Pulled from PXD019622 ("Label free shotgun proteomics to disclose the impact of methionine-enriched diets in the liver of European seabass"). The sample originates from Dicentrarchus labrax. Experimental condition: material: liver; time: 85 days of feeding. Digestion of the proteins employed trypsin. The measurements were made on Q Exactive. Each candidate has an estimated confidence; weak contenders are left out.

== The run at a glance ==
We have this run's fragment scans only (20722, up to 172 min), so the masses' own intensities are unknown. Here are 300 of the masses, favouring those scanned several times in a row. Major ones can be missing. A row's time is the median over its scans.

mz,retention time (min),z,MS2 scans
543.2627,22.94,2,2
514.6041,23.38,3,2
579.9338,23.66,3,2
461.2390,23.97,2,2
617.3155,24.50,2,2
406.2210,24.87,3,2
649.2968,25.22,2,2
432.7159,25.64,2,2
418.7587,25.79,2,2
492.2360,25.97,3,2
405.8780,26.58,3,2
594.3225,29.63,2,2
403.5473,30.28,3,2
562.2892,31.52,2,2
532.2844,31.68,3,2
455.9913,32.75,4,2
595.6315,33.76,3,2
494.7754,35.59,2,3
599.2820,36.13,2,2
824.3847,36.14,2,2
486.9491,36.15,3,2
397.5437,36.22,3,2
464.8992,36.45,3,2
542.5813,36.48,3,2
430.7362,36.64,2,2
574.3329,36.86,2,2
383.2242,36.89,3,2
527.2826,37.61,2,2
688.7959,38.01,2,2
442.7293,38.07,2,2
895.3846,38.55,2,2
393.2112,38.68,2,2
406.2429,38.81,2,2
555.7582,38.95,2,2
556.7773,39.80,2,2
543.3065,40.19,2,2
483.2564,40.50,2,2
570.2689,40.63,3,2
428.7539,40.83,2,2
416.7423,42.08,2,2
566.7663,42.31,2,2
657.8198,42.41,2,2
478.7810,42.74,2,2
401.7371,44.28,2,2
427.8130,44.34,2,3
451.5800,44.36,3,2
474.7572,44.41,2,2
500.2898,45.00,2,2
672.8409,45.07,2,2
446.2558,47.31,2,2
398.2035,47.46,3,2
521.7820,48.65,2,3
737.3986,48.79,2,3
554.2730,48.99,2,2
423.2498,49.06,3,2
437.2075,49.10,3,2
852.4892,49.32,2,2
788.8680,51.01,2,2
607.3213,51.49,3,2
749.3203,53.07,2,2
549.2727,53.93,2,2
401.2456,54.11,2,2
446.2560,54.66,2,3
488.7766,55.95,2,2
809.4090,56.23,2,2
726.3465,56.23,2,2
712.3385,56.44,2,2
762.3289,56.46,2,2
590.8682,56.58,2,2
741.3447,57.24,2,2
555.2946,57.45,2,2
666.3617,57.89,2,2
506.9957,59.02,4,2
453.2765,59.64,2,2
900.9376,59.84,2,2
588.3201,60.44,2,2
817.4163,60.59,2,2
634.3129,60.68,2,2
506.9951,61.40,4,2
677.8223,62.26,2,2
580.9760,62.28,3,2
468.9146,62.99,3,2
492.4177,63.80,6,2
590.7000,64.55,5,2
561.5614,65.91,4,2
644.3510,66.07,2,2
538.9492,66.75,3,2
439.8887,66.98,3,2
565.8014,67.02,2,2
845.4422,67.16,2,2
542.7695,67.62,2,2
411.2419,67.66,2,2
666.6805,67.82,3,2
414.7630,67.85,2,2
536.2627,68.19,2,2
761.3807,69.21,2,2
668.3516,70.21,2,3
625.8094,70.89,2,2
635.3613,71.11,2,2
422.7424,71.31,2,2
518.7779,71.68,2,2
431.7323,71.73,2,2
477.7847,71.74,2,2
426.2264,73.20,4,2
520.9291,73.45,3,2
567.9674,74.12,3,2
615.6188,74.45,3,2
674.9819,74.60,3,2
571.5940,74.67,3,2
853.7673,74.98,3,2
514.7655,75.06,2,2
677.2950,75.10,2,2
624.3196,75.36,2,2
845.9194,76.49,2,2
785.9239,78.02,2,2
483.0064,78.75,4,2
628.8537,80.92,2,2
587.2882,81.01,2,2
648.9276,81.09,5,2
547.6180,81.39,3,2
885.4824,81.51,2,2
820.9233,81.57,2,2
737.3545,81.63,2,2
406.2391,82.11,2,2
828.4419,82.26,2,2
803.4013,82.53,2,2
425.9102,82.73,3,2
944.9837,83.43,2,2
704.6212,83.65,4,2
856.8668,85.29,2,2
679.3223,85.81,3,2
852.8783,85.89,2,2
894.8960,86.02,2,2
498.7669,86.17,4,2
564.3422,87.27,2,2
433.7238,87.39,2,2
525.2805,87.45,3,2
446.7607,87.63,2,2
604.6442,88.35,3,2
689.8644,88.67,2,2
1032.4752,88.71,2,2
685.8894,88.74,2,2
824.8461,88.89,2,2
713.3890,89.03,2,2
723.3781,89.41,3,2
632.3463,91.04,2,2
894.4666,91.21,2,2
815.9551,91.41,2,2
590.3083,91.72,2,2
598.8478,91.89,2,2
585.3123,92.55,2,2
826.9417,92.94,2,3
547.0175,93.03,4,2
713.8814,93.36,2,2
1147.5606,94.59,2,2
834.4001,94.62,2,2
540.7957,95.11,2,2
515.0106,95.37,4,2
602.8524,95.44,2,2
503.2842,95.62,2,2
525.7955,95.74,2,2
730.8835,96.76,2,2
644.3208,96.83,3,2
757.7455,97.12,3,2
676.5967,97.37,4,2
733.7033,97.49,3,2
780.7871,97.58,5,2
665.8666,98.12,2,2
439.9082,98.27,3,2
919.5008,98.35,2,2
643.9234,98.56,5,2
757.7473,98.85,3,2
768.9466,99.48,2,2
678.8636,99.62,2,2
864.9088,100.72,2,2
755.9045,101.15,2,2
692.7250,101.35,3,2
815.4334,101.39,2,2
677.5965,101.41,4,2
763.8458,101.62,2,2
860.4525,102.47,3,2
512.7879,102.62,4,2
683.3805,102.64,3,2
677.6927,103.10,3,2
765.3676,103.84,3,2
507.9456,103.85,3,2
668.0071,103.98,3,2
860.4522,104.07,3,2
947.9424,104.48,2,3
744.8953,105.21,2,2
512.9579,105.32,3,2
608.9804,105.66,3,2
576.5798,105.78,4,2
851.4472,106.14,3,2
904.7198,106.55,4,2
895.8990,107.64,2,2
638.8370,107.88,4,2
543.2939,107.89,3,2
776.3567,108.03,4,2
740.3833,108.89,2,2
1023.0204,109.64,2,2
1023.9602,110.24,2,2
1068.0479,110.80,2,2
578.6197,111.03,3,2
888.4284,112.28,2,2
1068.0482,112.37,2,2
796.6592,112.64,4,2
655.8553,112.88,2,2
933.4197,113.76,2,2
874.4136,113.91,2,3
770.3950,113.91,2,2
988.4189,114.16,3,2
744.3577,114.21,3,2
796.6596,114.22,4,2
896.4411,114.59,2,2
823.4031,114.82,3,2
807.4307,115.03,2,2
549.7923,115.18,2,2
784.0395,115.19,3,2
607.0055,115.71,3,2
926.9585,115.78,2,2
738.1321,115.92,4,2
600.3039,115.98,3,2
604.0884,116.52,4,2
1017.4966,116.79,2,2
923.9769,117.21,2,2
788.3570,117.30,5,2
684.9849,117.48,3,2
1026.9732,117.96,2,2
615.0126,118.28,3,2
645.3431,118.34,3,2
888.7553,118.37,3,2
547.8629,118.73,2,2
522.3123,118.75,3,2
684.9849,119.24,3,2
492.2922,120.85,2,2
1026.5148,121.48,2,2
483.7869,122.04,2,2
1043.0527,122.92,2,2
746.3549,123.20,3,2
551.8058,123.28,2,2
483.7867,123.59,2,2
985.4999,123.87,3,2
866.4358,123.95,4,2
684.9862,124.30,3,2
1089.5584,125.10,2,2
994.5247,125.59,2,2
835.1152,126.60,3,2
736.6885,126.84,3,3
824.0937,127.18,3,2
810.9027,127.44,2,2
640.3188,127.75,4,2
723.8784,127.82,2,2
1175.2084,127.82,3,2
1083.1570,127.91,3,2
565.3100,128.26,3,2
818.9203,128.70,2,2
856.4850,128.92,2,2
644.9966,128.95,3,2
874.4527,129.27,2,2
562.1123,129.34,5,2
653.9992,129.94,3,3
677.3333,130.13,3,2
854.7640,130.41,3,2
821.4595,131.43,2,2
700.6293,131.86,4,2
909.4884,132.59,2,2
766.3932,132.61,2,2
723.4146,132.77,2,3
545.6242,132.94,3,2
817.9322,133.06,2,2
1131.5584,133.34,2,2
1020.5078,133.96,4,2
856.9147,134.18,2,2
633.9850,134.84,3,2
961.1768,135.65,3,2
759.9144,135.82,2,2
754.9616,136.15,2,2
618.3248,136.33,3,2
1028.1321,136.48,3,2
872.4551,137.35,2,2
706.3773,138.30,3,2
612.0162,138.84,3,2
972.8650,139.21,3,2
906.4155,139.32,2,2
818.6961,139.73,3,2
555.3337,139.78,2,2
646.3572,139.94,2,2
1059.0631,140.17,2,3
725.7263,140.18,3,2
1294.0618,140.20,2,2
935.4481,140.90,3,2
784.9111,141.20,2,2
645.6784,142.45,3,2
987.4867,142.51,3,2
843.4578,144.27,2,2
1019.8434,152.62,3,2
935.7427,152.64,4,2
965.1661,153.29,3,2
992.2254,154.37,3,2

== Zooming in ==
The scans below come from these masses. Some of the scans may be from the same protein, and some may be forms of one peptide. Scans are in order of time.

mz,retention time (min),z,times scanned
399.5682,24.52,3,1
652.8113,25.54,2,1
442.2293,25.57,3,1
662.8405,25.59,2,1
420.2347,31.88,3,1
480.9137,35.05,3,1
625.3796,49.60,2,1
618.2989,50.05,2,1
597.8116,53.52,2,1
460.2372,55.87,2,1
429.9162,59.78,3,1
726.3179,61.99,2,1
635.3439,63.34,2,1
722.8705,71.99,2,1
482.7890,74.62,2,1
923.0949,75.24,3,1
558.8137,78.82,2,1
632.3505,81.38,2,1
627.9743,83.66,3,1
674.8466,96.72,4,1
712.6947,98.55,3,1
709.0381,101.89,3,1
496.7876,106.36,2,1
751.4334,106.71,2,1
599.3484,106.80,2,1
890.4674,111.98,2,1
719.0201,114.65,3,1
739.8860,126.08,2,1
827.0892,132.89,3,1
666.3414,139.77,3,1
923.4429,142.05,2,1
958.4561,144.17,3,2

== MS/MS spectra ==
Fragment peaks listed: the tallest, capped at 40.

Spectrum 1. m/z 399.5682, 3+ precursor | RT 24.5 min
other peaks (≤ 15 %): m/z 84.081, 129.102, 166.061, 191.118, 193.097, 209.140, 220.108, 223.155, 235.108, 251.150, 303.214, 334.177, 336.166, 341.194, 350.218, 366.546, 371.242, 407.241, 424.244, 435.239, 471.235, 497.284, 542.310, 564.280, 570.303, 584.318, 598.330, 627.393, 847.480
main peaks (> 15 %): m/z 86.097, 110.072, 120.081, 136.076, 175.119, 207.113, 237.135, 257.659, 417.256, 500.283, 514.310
Top hit: VHIGYLPNKR (prob. 99%)
Peak identities: 84.081 immonium K-NH3, 86.097 immonium L/I, 110.072 immonium H, 136.076 immonium Y, 175.119 y1, 209.140 a2, 223.155 internal-HI-CO, 237.135 b2, 251.150 internal-HI, 257.659 y4++, 303.214 y2, 334.177 internal-IGY, 350.218 b3, 366.546 y9+++, 407.241 b4, 417.256 y3, 424.244 y7++, 471.235 internal-HIGY, 497.284 y4-NH3, 514.310 y4, 542.310 a5, 570.303 b5, 627.393 y5, 847.480 y7

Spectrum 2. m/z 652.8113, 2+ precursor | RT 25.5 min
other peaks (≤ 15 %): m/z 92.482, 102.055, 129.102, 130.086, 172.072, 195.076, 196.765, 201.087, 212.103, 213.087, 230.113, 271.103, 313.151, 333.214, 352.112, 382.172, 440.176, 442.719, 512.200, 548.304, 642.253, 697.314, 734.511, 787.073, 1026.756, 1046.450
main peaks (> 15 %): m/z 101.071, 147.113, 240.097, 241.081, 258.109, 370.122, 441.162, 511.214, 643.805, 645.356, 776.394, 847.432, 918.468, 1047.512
Top hit: QEEAAMPSQSVK (prob. 99%)
Peak identities: 101.071 a1, 102.055 immonium E, 129.102 y1-H2O, 130.086 y1-NH3, 147.113 y1, 201.087 internal-EA, 230.113 a2, 240.097 b2-H2O, 241.081 b2-NH3, 258.109 b2, 313.151 internal-PSQ, 333.214 y3, 370.122 b3-NH3, 440.176 b4-H2O, 441.162 b4-NH3, 511.214 b5-H2O, 512.200 b5-NH3, 548.304 y5, 642.253 b6-H2O, 643.805 precursor-H2O++, 645.356 y6, 776.394 y7, 847.432 y8, 918.468 y9, 1047.512 y10

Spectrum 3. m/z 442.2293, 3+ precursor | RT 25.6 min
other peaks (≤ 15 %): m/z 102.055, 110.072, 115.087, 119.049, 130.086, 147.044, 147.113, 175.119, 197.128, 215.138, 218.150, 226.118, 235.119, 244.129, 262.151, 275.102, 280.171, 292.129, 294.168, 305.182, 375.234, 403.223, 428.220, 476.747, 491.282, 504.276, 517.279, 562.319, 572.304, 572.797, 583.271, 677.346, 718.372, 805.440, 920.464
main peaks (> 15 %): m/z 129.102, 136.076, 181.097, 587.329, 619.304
Top hit: YQLDKDASVSAK (prob. 99%)
Peak identities: 129.102 y1-H2O, 130.086 y1-NH3, 136.076 immonium Y, 147.113 y1, 218.150 y2, 244.129 internal-DK, 275.102 b2-NH3, 292.129 b2, 305.182 y3, 403.223 y8++, 491.282 y5, 517.279 y10++, 562.319 y6, 572.304 y11-H2O++, 572.797 y11-NH3++, 677.346 y7, 805.440 y8, 920.464 y9

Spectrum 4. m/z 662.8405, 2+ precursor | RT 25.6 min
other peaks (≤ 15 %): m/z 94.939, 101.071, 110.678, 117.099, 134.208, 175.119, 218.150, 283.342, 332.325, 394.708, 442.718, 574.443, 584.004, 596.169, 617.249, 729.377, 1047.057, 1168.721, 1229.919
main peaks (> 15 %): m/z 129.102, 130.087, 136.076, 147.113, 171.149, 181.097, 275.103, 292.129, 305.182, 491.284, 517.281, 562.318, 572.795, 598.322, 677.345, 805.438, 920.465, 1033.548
The same neutral mass as scan 3, in a different charge state and at about the same time. Shared peaks include scan 3's y2, y3, y5, y6, y7, y8, y9 and y10++.
Top hit: YQLDKDASVSAK (prob. 99%)
Peak identities: 101.071 immonium Q, 129.102 y1-H2O, 130.087 y1-NH3, 136.076 immonium Y, 147.113 y1, 218.150 y2, 275.103 b2-NH3, 292.129 b2, 305.182 y3, 394.708 y8-NH3++, 491.284 y5, 517.281 y10++, 562.318 y6, 572.795 y11-NH3++, 677.345 y7, 805.438 y8, 920.465 y9, 1033.548 y10

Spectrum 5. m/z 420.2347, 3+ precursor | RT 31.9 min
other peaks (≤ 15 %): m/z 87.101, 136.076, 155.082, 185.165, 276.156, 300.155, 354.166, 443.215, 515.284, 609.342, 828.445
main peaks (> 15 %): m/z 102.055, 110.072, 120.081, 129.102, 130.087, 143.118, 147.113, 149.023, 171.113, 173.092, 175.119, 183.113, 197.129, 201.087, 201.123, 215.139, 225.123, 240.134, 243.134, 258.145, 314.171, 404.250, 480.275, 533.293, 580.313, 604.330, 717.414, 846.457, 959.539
Top hit: VAEIELAEKEK (prob. 99%)
Peak identities: 102.055 immonium E, 129.102 y1-H2O, 130.087 y1-NH3, 143.118 a2, 147.113 y1, 171.113 b2, 173.092 internal-AE-CO, 201.087 internal-AE, 215.139 internal-EI-CO, 225.123 internal-EI-H2O, 243.134 internal-EI, 258.145 y2-H2O, 276.156 y2, 300.155 b3, 314.171 internal-AEI, 404.250 y3, 443.215 internal-AEIE, 480.275 y8++, 515.284 y4-H2O, 533.293 y4, 580.313 y10++, 604.330 y5, 717.414 y6, 828.445 y7-H2O, 846.457 y7, 959.539 y8

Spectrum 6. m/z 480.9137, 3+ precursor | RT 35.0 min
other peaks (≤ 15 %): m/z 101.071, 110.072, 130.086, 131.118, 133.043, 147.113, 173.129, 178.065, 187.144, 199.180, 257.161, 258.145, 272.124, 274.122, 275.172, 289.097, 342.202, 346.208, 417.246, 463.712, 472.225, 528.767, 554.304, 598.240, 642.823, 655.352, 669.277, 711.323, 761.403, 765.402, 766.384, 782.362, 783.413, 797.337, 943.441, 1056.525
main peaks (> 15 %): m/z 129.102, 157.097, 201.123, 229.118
Top hit: GVDILC(cam)QTHAAQK (prob. 99%)
Peak identities: 101.071 immonium Q, 110.072 immonium H, 129.102 a2, 130.086 y1-NH3, 133.043 immonium C(cam), 147.113 y1, 157.097 b2, 201.123 internal-DI-CO, 229.118 internal-DI, 257.161 y2-H2O, 258.145 y2-NH3, 272.124 b3, 274.122 internal-LC(cam), 275.172 y2, 289.097 internal-C(cam)Q, 342.202 internal-DIL, 346.208 y3, 417.246 y4, 463.712 y8-NH3++, 472.225 y8++, 528.767 y9++, 554.304 y5, 642.823 y11++, 655.352 y6, 765.402 y7-H2O, 766.384 y7-NH3, 783.413 y7, 943.441 y8, 1056.525 y9

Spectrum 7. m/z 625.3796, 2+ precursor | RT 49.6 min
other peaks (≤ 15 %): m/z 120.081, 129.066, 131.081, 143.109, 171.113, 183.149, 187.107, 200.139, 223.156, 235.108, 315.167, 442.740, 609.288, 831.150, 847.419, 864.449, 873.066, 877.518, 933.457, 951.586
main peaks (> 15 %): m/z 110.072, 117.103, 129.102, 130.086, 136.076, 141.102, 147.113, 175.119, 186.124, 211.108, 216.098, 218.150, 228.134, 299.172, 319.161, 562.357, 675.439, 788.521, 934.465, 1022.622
Top hit: VQAYIISSLKK (prob. 99%)
Peak identities: 129.102 y1-H2O, 130.086 y1-NH3, 136.076 immonium Y, 147.113 y1, 200.139 a2, 211.108 b2-NH3, 228.134 b2, 299.172 b3, 562.357 y5, 675.439 y6, 788.521 y7, 951.586 y8, 1022.622 y9

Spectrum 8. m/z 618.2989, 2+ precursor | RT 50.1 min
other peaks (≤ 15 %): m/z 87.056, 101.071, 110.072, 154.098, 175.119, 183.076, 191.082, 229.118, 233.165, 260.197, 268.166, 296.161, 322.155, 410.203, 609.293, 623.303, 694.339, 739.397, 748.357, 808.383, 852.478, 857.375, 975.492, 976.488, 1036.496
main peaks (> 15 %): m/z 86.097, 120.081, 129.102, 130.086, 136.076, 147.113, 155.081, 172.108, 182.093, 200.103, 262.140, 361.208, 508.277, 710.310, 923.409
Top hit: QAIDNADFVDK (prob. 99%)
Peak identities: 86.097 immonium L/I, 87.056 immonium N, 101.071 a1, 120.081 immonium F, 129.102 y1-H2O, 130.086 y1-NH3, 147.113 y1, 172.108 a2, 182.093 b2-H2O, 183.076 b2-NH3, 200.103 b2, 229.118 internal-ID, 262.140 y2, 296.161 b3-NH3, 361.208 y3, 410.203 b4-H2O, 508.277 y4, 609.293 precursor-H2O++, 623.303 y5, 694.339 y6, 710.310 b7-H2O, 808.383 y7, 857.375 b8-H2O, 923.409 y8, 1036.496 y9

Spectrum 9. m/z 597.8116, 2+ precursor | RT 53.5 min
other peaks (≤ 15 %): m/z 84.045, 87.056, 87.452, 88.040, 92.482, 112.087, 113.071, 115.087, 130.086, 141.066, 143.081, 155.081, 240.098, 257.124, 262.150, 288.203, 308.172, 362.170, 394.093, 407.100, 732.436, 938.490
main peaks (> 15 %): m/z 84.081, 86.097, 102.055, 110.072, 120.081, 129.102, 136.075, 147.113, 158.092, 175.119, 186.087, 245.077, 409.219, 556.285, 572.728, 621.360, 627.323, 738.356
Top hit: NAAGPYPYTLK (prob. 90%)
Peak identities: 84.081 immonium K-NH3, 86.097 immonium L/I, 87.056 a1, 129.102 y1-H2O, 130.086 y1-NH3, 136.075 immonium Y, 147.113 y1, 158.092 a2, 186.087 b2, 240.098 b3-NH3, 257.124 b3, 362.170 internal-PYT, 621.360 y5, 938.490 y8

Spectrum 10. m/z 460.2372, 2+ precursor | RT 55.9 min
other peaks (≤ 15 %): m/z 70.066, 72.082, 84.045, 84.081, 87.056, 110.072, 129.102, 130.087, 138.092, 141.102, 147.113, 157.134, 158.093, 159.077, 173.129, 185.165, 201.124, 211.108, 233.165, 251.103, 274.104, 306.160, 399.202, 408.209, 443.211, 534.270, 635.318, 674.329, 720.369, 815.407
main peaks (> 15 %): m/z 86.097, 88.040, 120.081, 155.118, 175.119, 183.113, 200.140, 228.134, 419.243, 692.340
Top hit: NLGTDLMR (prob. 99%)
Peak identities: 86.097 immonium L/I, 87.056 a1, 88.040 immonium D, 158.093 y1-NH3, 159.077 internal-GT, 175.119 y1, 200.140 a2, 211.108 b2-NH3, 228.134 b2, 274.104 internal-GTD, 306.160 y2, 419.243 y3, 534.270 y4, 635.318 y5, 674.329 y6-H2O, 692.340 y6

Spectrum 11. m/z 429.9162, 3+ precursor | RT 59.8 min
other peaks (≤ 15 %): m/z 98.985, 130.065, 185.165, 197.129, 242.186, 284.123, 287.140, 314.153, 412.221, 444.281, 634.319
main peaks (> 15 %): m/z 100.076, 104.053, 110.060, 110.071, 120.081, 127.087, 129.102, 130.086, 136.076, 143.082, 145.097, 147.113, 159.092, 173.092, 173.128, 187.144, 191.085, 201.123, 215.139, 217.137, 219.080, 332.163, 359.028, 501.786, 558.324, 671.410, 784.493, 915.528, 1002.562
Top hit: ATLSMLLKPGEK (prob. 99%)
Peak identities: 104.053 immonium M, 129.102 y1-H2O, 130.086 y1-NH3, 145.097 a2, 147.113 y1, 173.092 b2, 284.123 internal-PGE, 314.153 internal-LSM-H2O, 332.163 internal-LSM, 412.221 y4-H2O, 501.786 y9++, 558.324 y5, 671.410 y6, 784.493 y7, 915.528 y8, 1002.562 y9

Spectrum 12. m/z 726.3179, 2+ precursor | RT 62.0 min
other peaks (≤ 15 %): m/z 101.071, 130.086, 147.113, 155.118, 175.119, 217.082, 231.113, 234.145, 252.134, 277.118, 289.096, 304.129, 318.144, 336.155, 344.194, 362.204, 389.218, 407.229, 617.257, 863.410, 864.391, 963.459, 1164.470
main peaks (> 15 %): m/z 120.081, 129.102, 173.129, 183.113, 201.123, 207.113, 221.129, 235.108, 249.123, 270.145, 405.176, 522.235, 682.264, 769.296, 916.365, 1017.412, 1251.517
Top hit: LSSFTFSC(cam)C(cam)QSK (prob. 99%)
Peak identities: 101.071 immonium Q, 120.081 immonium F, 129.102 y1-H2O, 130.086 y1-NH3, 147.113 y1, 173.129 a2, 183.113 b2-H2O, 201.123 b2, 207.113 internal-SF-CO, 221.129 internal-FT-CO, 231.113 internal-FT-H2O, 234.145 y2, 235.108 internal-SF, 249.123 internal-FT, 270.145 b3-H2O, 289.096 internal-C(cam)Q, 318.144 internal-SFT-H2O, 336.155 internal-SFT, 344.194 y3-H2O, 362.204 y3, 522.235 y4, 617.257 y10-H2O++, 682.264 y5, 769.296 y6, 916.365 y7, 1017.412 y8, 1164.470 y9, 1251.517 y10

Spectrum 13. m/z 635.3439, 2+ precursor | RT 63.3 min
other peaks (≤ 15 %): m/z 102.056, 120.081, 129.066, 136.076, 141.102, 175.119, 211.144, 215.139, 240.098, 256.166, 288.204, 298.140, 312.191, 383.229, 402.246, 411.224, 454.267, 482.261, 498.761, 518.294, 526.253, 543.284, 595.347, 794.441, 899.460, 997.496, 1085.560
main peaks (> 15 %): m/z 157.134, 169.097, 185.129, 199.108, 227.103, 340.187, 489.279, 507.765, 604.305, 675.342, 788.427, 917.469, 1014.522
Top hit: ALAPELADSNIR (prob. 99%)
Peak identities: 102.056 immonium E, 141.102 internal-AP-CO, 157.134 a2, 169.097 internal-AP, 175.119 y1, 185.129 b2, 199.108 internal-PE-CO, 227.103 internal-PE, 256.166 b3, 288.204 y2, 298.140 internal-APE, 340.187 internal-PEL, 402.246 y3, 411.224 internal-LAPE, 454.267 a5, 482.261 b5, 489.279 y4, 498.761 y9-H2O++, 507.765 y9++, 526.253 internal-PELAD, 543.284 y10++, 595.347 b6, 604.305 y5, 675.342 y6, 788.427 y7, 899.460 y8-H2O, 917.469 y8, 997.496 y9-NH3, 1014.522 y9, 1085.560 y10

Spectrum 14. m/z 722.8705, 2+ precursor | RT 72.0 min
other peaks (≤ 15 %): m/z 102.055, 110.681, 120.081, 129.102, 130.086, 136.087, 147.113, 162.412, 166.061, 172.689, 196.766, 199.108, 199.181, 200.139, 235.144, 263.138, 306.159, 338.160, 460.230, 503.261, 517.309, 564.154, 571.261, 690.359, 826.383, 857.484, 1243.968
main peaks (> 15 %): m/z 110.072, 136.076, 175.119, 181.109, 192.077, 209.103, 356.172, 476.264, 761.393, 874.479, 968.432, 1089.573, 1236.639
Top hit: AHFSQLAVDAVMR (prob. 99%)
Peak identities: 110.072 immonium H, 120.081 immonium F, 175.119 y1, 181.109 a2, 209.103 b2, 306.159 y2, 338.160 b3-H2O, 356.172 b3, 476.264 y4, 571.261 b5, 690.359 y6, 761.393 y7, 874.479 y8, 1089.573 y10, 1236.639 y11

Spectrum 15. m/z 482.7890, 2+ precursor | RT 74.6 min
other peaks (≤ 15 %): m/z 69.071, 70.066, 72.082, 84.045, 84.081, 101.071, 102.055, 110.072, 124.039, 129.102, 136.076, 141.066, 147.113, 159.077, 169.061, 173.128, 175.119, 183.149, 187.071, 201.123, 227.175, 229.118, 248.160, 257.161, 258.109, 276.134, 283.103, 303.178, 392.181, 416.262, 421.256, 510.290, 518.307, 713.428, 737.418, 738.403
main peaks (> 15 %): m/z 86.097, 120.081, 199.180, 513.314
Top hit: IILDYVTK (prob. 95%)
Peak identities: 72.082 immonium V, 84.081 immonium K-NH3, 86.097 immonium L/I, 129.102 y1-H2O, 136.076 immonium Y, 147.113 y1, 173.128 internal-VT-CO, 199.180 a2, 201.123 internal-VT, 227.175 b2, 229.118 internal-LD, 248.160 y2, 392.181 internal-LDY, 510.290 y4, 738.403 y6

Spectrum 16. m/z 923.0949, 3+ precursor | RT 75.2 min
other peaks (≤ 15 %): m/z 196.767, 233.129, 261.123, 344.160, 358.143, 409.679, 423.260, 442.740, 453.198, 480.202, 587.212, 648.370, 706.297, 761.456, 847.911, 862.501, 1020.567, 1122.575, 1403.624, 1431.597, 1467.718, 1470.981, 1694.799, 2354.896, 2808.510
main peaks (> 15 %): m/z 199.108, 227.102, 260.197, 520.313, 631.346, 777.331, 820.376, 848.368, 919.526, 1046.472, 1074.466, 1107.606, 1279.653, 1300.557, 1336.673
Top hit: YC(cam)RPEAAPEPEMGGDSTGTIQPYLK (prob. 99%)
Peak identities: 199.108 internal-PE-CO, 227.102 internal-PE, 233.129 internal-PY-CO, 260.197 y2, 261.123 internal-PY, 358.143 internal-PEM, 423.260 y3, 453.198 internal-PEPE, 480.202 b3, 520.313 y4, 587.212 internal-PEMGGD, 631.346 y5-NH3, 648.370 y5, 706.297 b5, 761.456 y6, 777.331 b6, 820.376 a7, 848.368 b7, 862.501 y7, 919.526 y8, 1020.567 y9, 1046.472 a9, 1074.466 b9, 1107.606 y10, 1279.653 y12, 1300.557 b11, 1336.673 y13, 1431.597 b12, 1467.718 y14

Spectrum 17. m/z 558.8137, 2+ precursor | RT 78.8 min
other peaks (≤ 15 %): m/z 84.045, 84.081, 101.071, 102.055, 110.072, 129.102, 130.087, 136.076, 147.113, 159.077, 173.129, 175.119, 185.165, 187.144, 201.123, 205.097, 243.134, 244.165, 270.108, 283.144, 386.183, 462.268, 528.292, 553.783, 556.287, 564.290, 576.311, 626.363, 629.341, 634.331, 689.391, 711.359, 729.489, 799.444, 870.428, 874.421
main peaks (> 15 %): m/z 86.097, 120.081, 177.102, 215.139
Top hit: GFLGLTFHPK (prob. 99%)
Peak identities: 84.081 immonium K-NH3, 86.097 immonium L/I, 110.072 immonium H, 120.081 immonium F, 129.102 y1-H2O, 130.087 y1-NH3, 147.113 y1, 177.102 a2, 187.144 internal-LT-CO, 205.097 b2, 215.139 internal-LT, 244.165 y2, 386.183 internal-TFH, 528.292 y4, 629.341 y5, 799.444 y7

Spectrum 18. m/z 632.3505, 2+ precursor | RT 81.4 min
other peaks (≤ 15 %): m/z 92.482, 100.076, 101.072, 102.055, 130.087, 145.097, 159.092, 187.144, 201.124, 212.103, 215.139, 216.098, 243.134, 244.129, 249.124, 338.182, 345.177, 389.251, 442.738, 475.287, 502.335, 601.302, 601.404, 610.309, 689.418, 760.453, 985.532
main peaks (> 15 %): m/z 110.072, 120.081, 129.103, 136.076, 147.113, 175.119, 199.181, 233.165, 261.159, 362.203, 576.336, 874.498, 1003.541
Top hit: FLENALTINTK (prob. 99%)
Peak identities: 102.055 immonium E, 120.081 immonium F, 129.103 y1-H2O, 130.087 y1-NH3, 147.113 y1, 187.144 internal-LT-CO, 215.139 internal-LT, 216.098 internal-NT, 233.165 a2, 243.134 internal-LE, 261.159 b2, 345.177 y3-NH3, 362.203 y3, 475.287 y4, 576.336 y5, 689.418 y6, 760.453 y7, 874.498 y8, 985.532 y9-H2O, 1003.541 y9

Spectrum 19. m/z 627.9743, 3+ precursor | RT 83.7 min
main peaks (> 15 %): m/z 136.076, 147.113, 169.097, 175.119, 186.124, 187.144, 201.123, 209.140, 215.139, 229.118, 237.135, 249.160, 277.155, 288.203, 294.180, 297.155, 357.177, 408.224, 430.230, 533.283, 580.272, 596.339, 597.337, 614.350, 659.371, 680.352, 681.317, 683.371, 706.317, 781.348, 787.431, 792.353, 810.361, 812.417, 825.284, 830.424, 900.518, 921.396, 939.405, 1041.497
Top hit: no peptide assigned

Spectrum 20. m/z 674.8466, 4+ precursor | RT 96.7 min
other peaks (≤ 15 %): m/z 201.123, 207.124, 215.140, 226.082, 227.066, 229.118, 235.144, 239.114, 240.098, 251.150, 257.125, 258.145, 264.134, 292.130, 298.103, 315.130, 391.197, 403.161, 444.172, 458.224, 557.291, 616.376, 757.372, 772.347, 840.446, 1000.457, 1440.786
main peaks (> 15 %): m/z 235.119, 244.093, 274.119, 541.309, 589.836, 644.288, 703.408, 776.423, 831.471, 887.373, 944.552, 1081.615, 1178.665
Top hit: DQAEKEADLQQYVPHLQSNTILR (prob. 99%)
Peak identities: 201.123 internal-DL-CO, 207.124 internal-PH-CO, 215.140 internal-TI, 226.082 b2-H2O, 227.066 b2-NH3, 229.118 internal-DL, 235.119 internal-PH, 244.093 b2, 251.150 internal-HL, 257.125 internal-QQ, 258.145 internal-EK, 264.134 internal-QY-CO, 292.130 internal-QY, 298.103 b3-NH3, 315.130 b3, 391.197 internal-QYV, 444.172 b4, 458.224 internal-AEKE, 541.309 y9++, 589.836 y10++, 616.376 y5, 703.408 y6, 772.347 b7, 776.423 y13-NH3++, 831.471 y7, 840.446 y14-NH3++, 887.373 b8, 944.552 y8, 1000.457 b9, 1081.615 y9, 1178.665 y10, 1440.786 y12

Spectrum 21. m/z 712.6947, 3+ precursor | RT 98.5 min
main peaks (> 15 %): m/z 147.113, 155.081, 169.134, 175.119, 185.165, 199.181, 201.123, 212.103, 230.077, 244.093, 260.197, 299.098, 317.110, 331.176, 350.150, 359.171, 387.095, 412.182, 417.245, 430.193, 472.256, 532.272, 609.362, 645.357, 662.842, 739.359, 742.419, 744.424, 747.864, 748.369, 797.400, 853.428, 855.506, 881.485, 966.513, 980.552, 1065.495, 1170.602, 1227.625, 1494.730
Top hit: DNSLIVGGGDNNVHVLDLER (prob. 99%)
Peak identities: 175.119 y1, 201.123 internal-SL, 230.077 b2, 299.098 b3-H2O, 317.110 b3, 412.182 b4-H2O, 417.245 y3, 430.193 b4, 532.272 y4, 645.357 y5, 739.359 b8-NH3, 744.424 y6, 747.864 y14++, 748.369 y14++ 13C, 797.400 y15++, 881.485 y7, 980.552 y8, 1494.730 y14
Looks chimeric with: VPGGFIEDSYVLK, charge 2, m/z 712.38; its peaks: 147.113 y1, 260.197 y2, 609.362 y5, 853.428 y7, 966.513 y8, 1065.495 b10, 1170.602 y10, 1227.625 y11

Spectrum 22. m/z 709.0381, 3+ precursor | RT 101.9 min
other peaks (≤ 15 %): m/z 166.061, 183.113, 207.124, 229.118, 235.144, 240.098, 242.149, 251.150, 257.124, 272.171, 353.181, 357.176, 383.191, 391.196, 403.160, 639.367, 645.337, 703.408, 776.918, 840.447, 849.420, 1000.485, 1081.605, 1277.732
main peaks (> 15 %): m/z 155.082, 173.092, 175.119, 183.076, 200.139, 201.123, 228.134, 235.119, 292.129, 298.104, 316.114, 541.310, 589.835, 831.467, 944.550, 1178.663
Relative to scan 20, the neutral mass is about 571.26 Da lighter. Shared peaks include that scan's y6, y7, y8, y9, y9++, y10 and y10++. Shifted by that mass: scan 20's b8 to 316.114 (b3 here).
Top hit: EADLQQYVPHLQSNTILR (prob. 90%)
Peak identities: 173.092 a2, 175.119 y1, 183.076 b2-H2O, 201.123 internal-DL-CO, 207.124 internal-PH-CO, 229.118 internal-DL, 235.119 internal-PH, 242.149 internal-LQ, 251.150 internal-HL, 257.124 internal-QQ, 292.129 internal-QY, 298.104 b3-H2O, 316.114 b3, 357.176 internal-DLQ, 391.196 internal-QYV, 541.310 y9++, 589.835 y10++, 639.367 y11++, 703.408 y6, 831.467 y7, 840.447 y14-NH3++, 944.550 y8, 1081.605 y9, 1178.663 y10, 1277.732 y11

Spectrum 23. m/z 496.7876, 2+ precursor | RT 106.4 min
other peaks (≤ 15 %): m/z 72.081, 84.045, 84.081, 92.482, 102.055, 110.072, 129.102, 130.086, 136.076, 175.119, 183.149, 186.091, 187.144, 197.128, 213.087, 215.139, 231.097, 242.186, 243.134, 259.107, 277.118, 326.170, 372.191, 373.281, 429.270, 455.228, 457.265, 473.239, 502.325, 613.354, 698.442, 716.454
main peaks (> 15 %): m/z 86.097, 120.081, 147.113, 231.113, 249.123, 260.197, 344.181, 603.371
Top hit: EFLTEILK (prob. 99%)
Peak identities: 84.045 immonium E-H2O, 84.081 immonium K-NH3, 86.097 immonium L/I, 102.055 a1, 120.081 immonium F, 129.102 y1-H2O, 130.086 y1-NH3, 147.113 y1, 187.144 internal-LT-CO, 197.128 internal-LT-H2O, 213.087 internal-TE-H2O, 215.139 internal-LT, 231.097 internal-TE, 242.186 y2-H2O, 243.134 internal-EI, 249.123 a2, 259.107 b2-H2O, 260.197 y2, 277.118 b2, 326.170 internal-LTE-H2O, 344.181 internal-LTE, 372.191 b3-H2O, 373.281 y3, 457.265 internal-LTEI, 473.239 b4-H2O, 502.325 y4, 603.371 y5, 698.442 y6-H2O, 716.454 y6

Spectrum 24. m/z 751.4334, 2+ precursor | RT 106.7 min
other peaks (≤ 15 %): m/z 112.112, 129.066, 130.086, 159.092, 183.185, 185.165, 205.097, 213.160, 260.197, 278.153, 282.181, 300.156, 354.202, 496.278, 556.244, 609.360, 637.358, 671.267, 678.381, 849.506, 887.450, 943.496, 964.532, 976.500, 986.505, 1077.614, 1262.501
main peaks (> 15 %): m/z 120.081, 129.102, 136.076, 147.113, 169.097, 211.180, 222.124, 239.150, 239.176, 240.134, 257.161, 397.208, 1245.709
Top hit: KQPALDVLYDVIK (prob. 99%)
Peak identities: 129.102 y1-H2O, 130.086 y1-NH3, 136.076 immonium Y, 147.113 y1, 239.150 b2-H2O, 240.134 b2-NH3, 257.161 b2, 260.197 y2, 282.181 internal-PAL, 300.156 internal-ALD, 397.208 internal-PALD, 496.278 internal-PALDV, 609.360 internal-PALDVL, 637.358 y5, 678.381 b12++, 849.506 y7, 964.532 y8, 1077.614 y9, 1245.709 y11

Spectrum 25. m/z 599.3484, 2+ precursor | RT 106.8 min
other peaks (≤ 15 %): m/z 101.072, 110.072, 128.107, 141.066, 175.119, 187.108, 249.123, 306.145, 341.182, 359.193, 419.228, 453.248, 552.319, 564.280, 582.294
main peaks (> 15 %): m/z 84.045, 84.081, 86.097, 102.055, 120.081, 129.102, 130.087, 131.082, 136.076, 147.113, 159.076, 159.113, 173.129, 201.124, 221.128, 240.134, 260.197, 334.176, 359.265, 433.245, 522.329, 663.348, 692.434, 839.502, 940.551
Top hit: ASVTFGLYVIK (prob. 99%)
Peak identities: 84.081 immonium K-NH3, 86.097 immonium L/I, 120.081 immonium F, 129.102 y1-H2O, 130.087 y1-NH3, 131.082 a2, 136.076 immonium Y, 141.066 b2-H2O, 147.113 y1, 159.076 b2, 159.113 internal-SV-CO, 173.129 internal-VT-CO, 187.108 internal-SV, 201.124 internal-VT, 221.128 internal-TF-CO, 240.134 b3-H2O, 249.123 internal-TF, 260.197 y2, 306.145 internal-TFG, 334.176 internal-GLY, 341.182 b4-H2O, 359.193 b4, 359.265 y3, 419.228 internal-TFGL, 433.245 internal-GLYV, 522.329 y4, 692.434 y6, 839.502 y7, 940.551 y8

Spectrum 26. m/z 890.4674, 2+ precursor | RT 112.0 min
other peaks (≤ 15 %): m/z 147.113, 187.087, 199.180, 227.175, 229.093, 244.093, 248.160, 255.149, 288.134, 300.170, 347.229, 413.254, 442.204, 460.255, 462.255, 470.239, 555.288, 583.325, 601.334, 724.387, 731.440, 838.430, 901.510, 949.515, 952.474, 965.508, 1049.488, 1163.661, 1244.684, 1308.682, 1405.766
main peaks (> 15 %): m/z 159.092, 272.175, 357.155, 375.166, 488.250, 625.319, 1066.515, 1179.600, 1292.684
Top hit: STWIIINNNVYDVTK (prob. 99%)
Peak identities: 147.113 y1, 159.092 immonium W, 199.180 internal-II-CO, 227.175 internal-II, 229.093 internal-NN, 248.160 y2, 272.175 internal-WI-CO, 288.134 internal-TW, 300.170 internal-WI, 347.229 y3, 357.155 b3-H2O, 375.166 b3, 413.254 internal-WII, 442.204 internal-NNNV, 460.255 a4, 462.255 y4, 470.239 b4-H2O, 488.250 b4, 583.325 b5-H2O, 601.334 b5, 625.319 y5, 724.387 y6, 838.430 y7, 952.474 y8, 1049.488 y9-NH3, 1066.515 y9, 1179.600 y10, 1292.684 y11, 1405.766 y12

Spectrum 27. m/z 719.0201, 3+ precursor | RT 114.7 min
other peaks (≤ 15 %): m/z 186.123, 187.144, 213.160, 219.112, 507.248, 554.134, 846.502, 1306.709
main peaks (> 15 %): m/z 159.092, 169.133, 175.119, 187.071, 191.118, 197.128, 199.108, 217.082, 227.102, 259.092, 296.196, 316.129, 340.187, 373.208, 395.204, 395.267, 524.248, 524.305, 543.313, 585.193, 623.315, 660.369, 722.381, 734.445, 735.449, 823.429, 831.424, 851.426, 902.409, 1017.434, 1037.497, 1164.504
Top hit: PVVVEPLEQFDDEDGLPEK (prob. 99%)
Peak identities: 169.133 a2, 197.128 b2, 296.196 b3, 340.187 internal-EPL, 373.208 y3, 395.267 b4, 524.305 b5, 543.313 y5, 734.445 b7, 902.409 y8, 1017.434 y9, 1164.504 y10

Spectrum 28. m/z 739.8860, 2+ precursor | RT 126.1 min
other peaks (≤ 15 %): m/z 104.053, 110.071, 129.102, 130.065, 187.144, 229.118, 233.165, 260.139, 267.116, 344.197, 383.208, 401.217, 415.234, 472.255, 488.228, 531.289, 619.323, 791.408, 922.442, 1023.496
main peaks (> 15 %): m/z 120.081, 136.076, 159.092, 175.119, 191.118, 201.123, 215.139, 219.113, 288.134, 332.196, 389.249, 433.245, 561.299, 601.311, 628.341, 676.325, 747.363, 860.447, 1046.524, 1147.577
Top hit: AFITWLAN(deam)GDTIR (prob. 99%)
Peak identities: 120.081 immonium F, 159.092 immonium W, 175.119 y1, 187.144 internal-IT-CO, 191.118 a2, 215.139 internal-IT, 219.113 b2, 260.139 internal-TW-CO, 288.134 internal-TW, 332.196 b3, 383.208 internal-ITW-H2O, 389.249 y3, 401.217 internal-ITW, 415.234 b4-H2O, 433.245 b4, 472.255 internal-TWLA, 561.299 y5, 601.311 b5-H2O, 619.323 b5, 676.325 y6, 747.363 y7, 860.447 y8, 1046.524 y9, 1147.577 y10

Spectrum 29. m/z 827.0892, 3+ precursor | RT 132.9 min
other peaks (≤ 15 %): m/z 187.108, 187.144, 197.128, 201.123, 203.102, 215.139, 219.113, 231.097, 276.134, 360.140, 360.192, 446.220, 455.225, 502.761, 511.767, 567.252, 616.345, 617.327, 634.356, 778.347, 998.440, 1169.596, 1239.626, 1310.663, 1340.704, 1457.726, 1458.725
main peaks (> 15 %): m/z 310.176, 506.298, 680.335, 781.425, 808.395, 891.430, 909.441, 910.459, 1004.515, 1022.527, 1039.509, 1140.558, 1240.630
Top hit: LSDHNIQTIFAVTEEFQPVYK (prob. 99%)
Peak identities: 187.144 internal-TI-CO, 197.128 internal-PV, 201.123 b2, 203.102 internal-TE-CO, 215.139 internal-TI, 219.113 internal-FA, 231.097 internal-TE, 276.134 internal-FQ, 310.176 y2, 360.140 internal-TEE, 360.192 internal-PVY, 446.220 b8-H2O++, 455.225 b8++, 502.761 b9-H2O++, 506.298 y4, 511.767 b9++, 567.252 b5, 617.327 y5-NH3, 634.356 y5, 680.335 b6, 781.425 y6, 808.395 b7, 891.430 b8-H2O, 909.441 b8, 910.459 y7, 1004.515 b9-H2O, 1022.527 b9, 1039.509 y8, 1140.558 y9, 1169.596 b10, 1239.626 y10, 1240.630 b11, 1310.663 y11, 1457.726 y12, 1458.725 y12 13C

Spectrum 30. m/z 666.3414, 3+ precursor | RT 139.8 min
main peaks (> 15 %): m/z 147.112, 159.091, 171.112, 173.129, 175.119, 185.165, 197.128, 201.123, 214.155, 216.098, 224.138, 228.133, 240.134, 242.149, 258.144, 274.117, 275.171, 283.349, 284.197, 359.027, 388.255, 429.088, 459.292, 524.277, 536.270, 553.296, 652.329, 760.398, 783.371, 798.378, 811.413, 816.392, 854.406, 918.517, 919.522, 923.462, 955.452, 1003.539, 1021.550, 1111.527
Top hit: QIVTEMGGLLTAMDYVQK (prob. 90%)
Peak identities: 147.112 y1, 214.155 a2, 224.138 b2-H2O, 228.133 internal-GGL, 242.149 b2, 258.144 y2-NH3, 275.171 y2, 284.197 internal-GLL, 553.296 b5-H2O, 652.329 y5, 783.371 y6, 798.378 b8-H2O, 816.392 b8, 854.406 y7, 955.452 y8

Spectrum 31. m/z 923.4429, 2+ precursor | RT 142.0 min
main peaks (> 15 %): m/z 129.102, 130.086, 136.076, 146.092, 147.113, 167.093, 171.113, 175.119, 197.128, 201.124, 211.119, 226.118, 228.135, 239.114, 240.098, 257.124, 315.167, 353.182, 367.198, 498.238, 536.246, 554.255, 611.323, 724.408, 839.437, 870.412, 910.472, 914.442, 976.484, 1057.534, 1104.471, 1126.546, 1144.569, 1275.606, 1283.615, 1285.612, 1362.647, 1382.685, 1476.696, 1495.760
Top hit: QQLNSMSFADIIMGYK (prob. 90%)
Peak identities: 129.102 y1-H2O, 130.086 y1-NH3, 136.076 immonium Y, 147.113 y1, 228.135 internal-LN, 239.114 b2-H2O, 240.098 b2-NH3, 257.124 b2, 315.167 internal-LNS, 353.182 b3-NH3, 367.198 y3, 498.238 y4, 554.255 b5-NH3, 611.323 y5, 724.408 y6, 839.437 y7, 910.472 y8, 914.442 precursor-H2O++, 1057.534 y9, 1104.471 b10-H2O, 1144.569 y10, 1275.606 y11, 1362.647 y12, 1476.696 y13

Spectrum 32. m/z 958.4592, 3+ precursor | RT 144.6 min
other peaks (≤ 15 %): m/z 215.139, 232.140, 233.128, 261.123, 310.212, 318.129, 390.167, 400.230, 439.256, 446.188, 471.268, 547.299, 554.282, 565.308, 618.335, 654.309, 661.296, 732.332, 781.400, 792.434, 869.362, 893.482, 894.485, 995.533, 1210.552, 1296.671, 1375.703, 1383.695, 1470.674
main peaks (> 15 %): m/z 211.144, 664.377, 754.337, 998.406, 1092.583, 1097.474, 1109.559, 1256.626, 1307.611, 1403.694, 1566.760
Top hit: HGGLSLVQTTDFFYPLVEDPYMMGR (prob. 99%)
Peak identities: 211.144 internal-PL, 232.140 y2, 233.128 internal-YP-CO, 261.123 internal-YP, 310.212 internal-PLV, 318.129 internal-TTD, 439.256 internal-PLVE, 446.188 internal-QTTD, 547.299 b6-H2O, 554.282 internal-PLVED, 565.308 b6, 654.309 y11++, 664.377 b7, 754.337 y6, 792.434 b8, 869.362 y7, 893.482 b9, 998.406 y8, 1097.474 y9, 1109.559 b11, 1210.552 y10, 1256.626 b12, 1307.611 y11, 1375.703 a13, 1403.694 b13, 1470.674 y12, 1566.760 b14

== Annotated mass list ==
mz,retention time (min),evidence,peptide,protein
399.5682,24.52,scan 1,VHIGYLPNKR,gch1
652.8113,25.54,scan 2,QEEAAMPSQSVK,ehd1a
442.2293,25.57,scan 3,YQLDKDASVSAK,vdac2
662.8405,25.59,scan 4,YQLDKDASVSAK,vdac2
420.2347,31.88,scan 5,VAEIELAEKEK,cct2
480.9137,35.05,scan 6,GVDILC(cam)QTHAAQK,Bcl-2-like protein 15 (A0A8C4HGK2)
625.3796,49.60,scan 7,VQAYIISSLKK,ehd1a
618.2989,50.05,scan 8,QAIDNADFVDK,Sushi domain-containing protein (A0A8C4NNZ1)
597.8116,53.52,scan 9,NAAGPYPYTLK,RRM domain-containing protein (A0A8C4HJU4)
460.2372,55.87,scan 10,NLGTDLMR,Integrin beta (A0A8P4KBS2)
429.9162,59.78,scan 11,ATLSMLLKPGEK,sfpq
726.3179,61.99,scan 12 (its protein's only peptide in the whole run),LSSFTFSC(cam)C(cam)QSK,UPAR/Ly6 domain-containing protein (A0A8C4GP85) (rests on one peptide)
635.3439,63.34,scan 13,ALAPELADSNIR,Dehydrogenase/reductase (SDR family) member 4 (A0A8C4GKD3)
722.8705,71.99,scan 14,AHFSQLAVDAVMR,cct2
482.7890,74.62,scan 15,IILDYVTK,olah
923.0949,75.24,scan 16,YC(cam)RPEAAPEPEMGGDSTGTIQPYLK,stat3
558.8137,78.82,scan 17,GFLGLTFHPK,HHIP like 1 (A0A8C4NQG5)
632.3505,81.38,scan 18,FLENALTINTK,cluha
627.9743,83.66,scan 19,no label,-
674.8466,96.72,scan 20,DQAEKEADLQQYVPHLQSNTILR,EIF3A
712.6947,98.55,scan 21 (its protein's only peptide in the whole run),DNSLIVGGGDNNVHVLDLER,thoc6 (rests on one peptide)
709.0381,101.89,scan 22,EADLQQYVPHLQSNTILR,EIF3A
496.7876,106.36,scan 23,EFLTEILK,trim25
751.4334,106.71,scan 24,KQPALDVLYDVIK,EIF3A
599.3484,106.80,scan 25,ASVTFGLYVIK,Bcl-2-like protein 15 (A0A8C4HGK2)
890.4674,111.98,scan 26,STWIIINNNVYDVTK,cyb5a
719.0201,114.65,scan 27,PVVVEPLEQFDDEDGLPEK,sfpq
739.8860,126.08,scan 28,AFITWLAN(deam)GDTIR,Transducin beta-like protein 2 (A0A8C4F1F4)
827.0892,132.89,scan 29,LSDHNIQTIFAVTEEFQPVYK,Integrin beta (A0A8P4KBS2)
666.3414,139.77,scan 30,QIVTEMGGLLTAMDYVQK,stat3
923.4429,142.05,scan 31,QQLNSMSFADIIMGYK,stat3
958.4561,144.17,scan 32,HGGLSLVQTTDFFYPLVEDPYMMGR,"selenide, water dikinase (A0A8C4E5E9)"

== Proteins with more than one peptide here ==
- Scans 2 and 7: 2 peptides of EH domain-containing protein 1 (ehd1a, A0A8C4GNZ1). These scans cover residues 309-319 and 402-413 of its 540 residues.
- Scans 5 and 14: 2 peptides of T-complex protein 1 subunit beta (cct2, A0A8C4HNT2). These scans cover residues 178-190 and 265-275 of its 536 residues.
- Scans 6 and 25: 2 peptides of Bcl-2-like protein 15 (A0A8C4HGK2). These scans cover residues 78-90 and 102-112 of its 152 residues.
- Scans 10 and 29: 2 peptides of Integrin beta (LOC127368572, A0A8P4KBS2). These scans cover residues 167-174 and 329-349 of its 804 residues.
- Scans 11 and 27: 2 peptides of Splicing factor proline/glutamine-rich (sfpq, A0A8P4KGM0). These scans cover residues 227-238 and 391-409 of its 638 residues.
- Scans 16, 30 and 31: 3 peptides of Signal transducer and activator of transcription (stat3, A0A8C4HUY8). These scans cover residues 217-234, 644-659 and 687-711 of its 764 residues.
- Scans 20, 22 and 24: 3 peptides of Eukaryotic translation initiation factor 3 subunit A (EIF3A, A0A8C4EDK6). These scans cover residues 24-36 and 416-438 of its 1242 residues.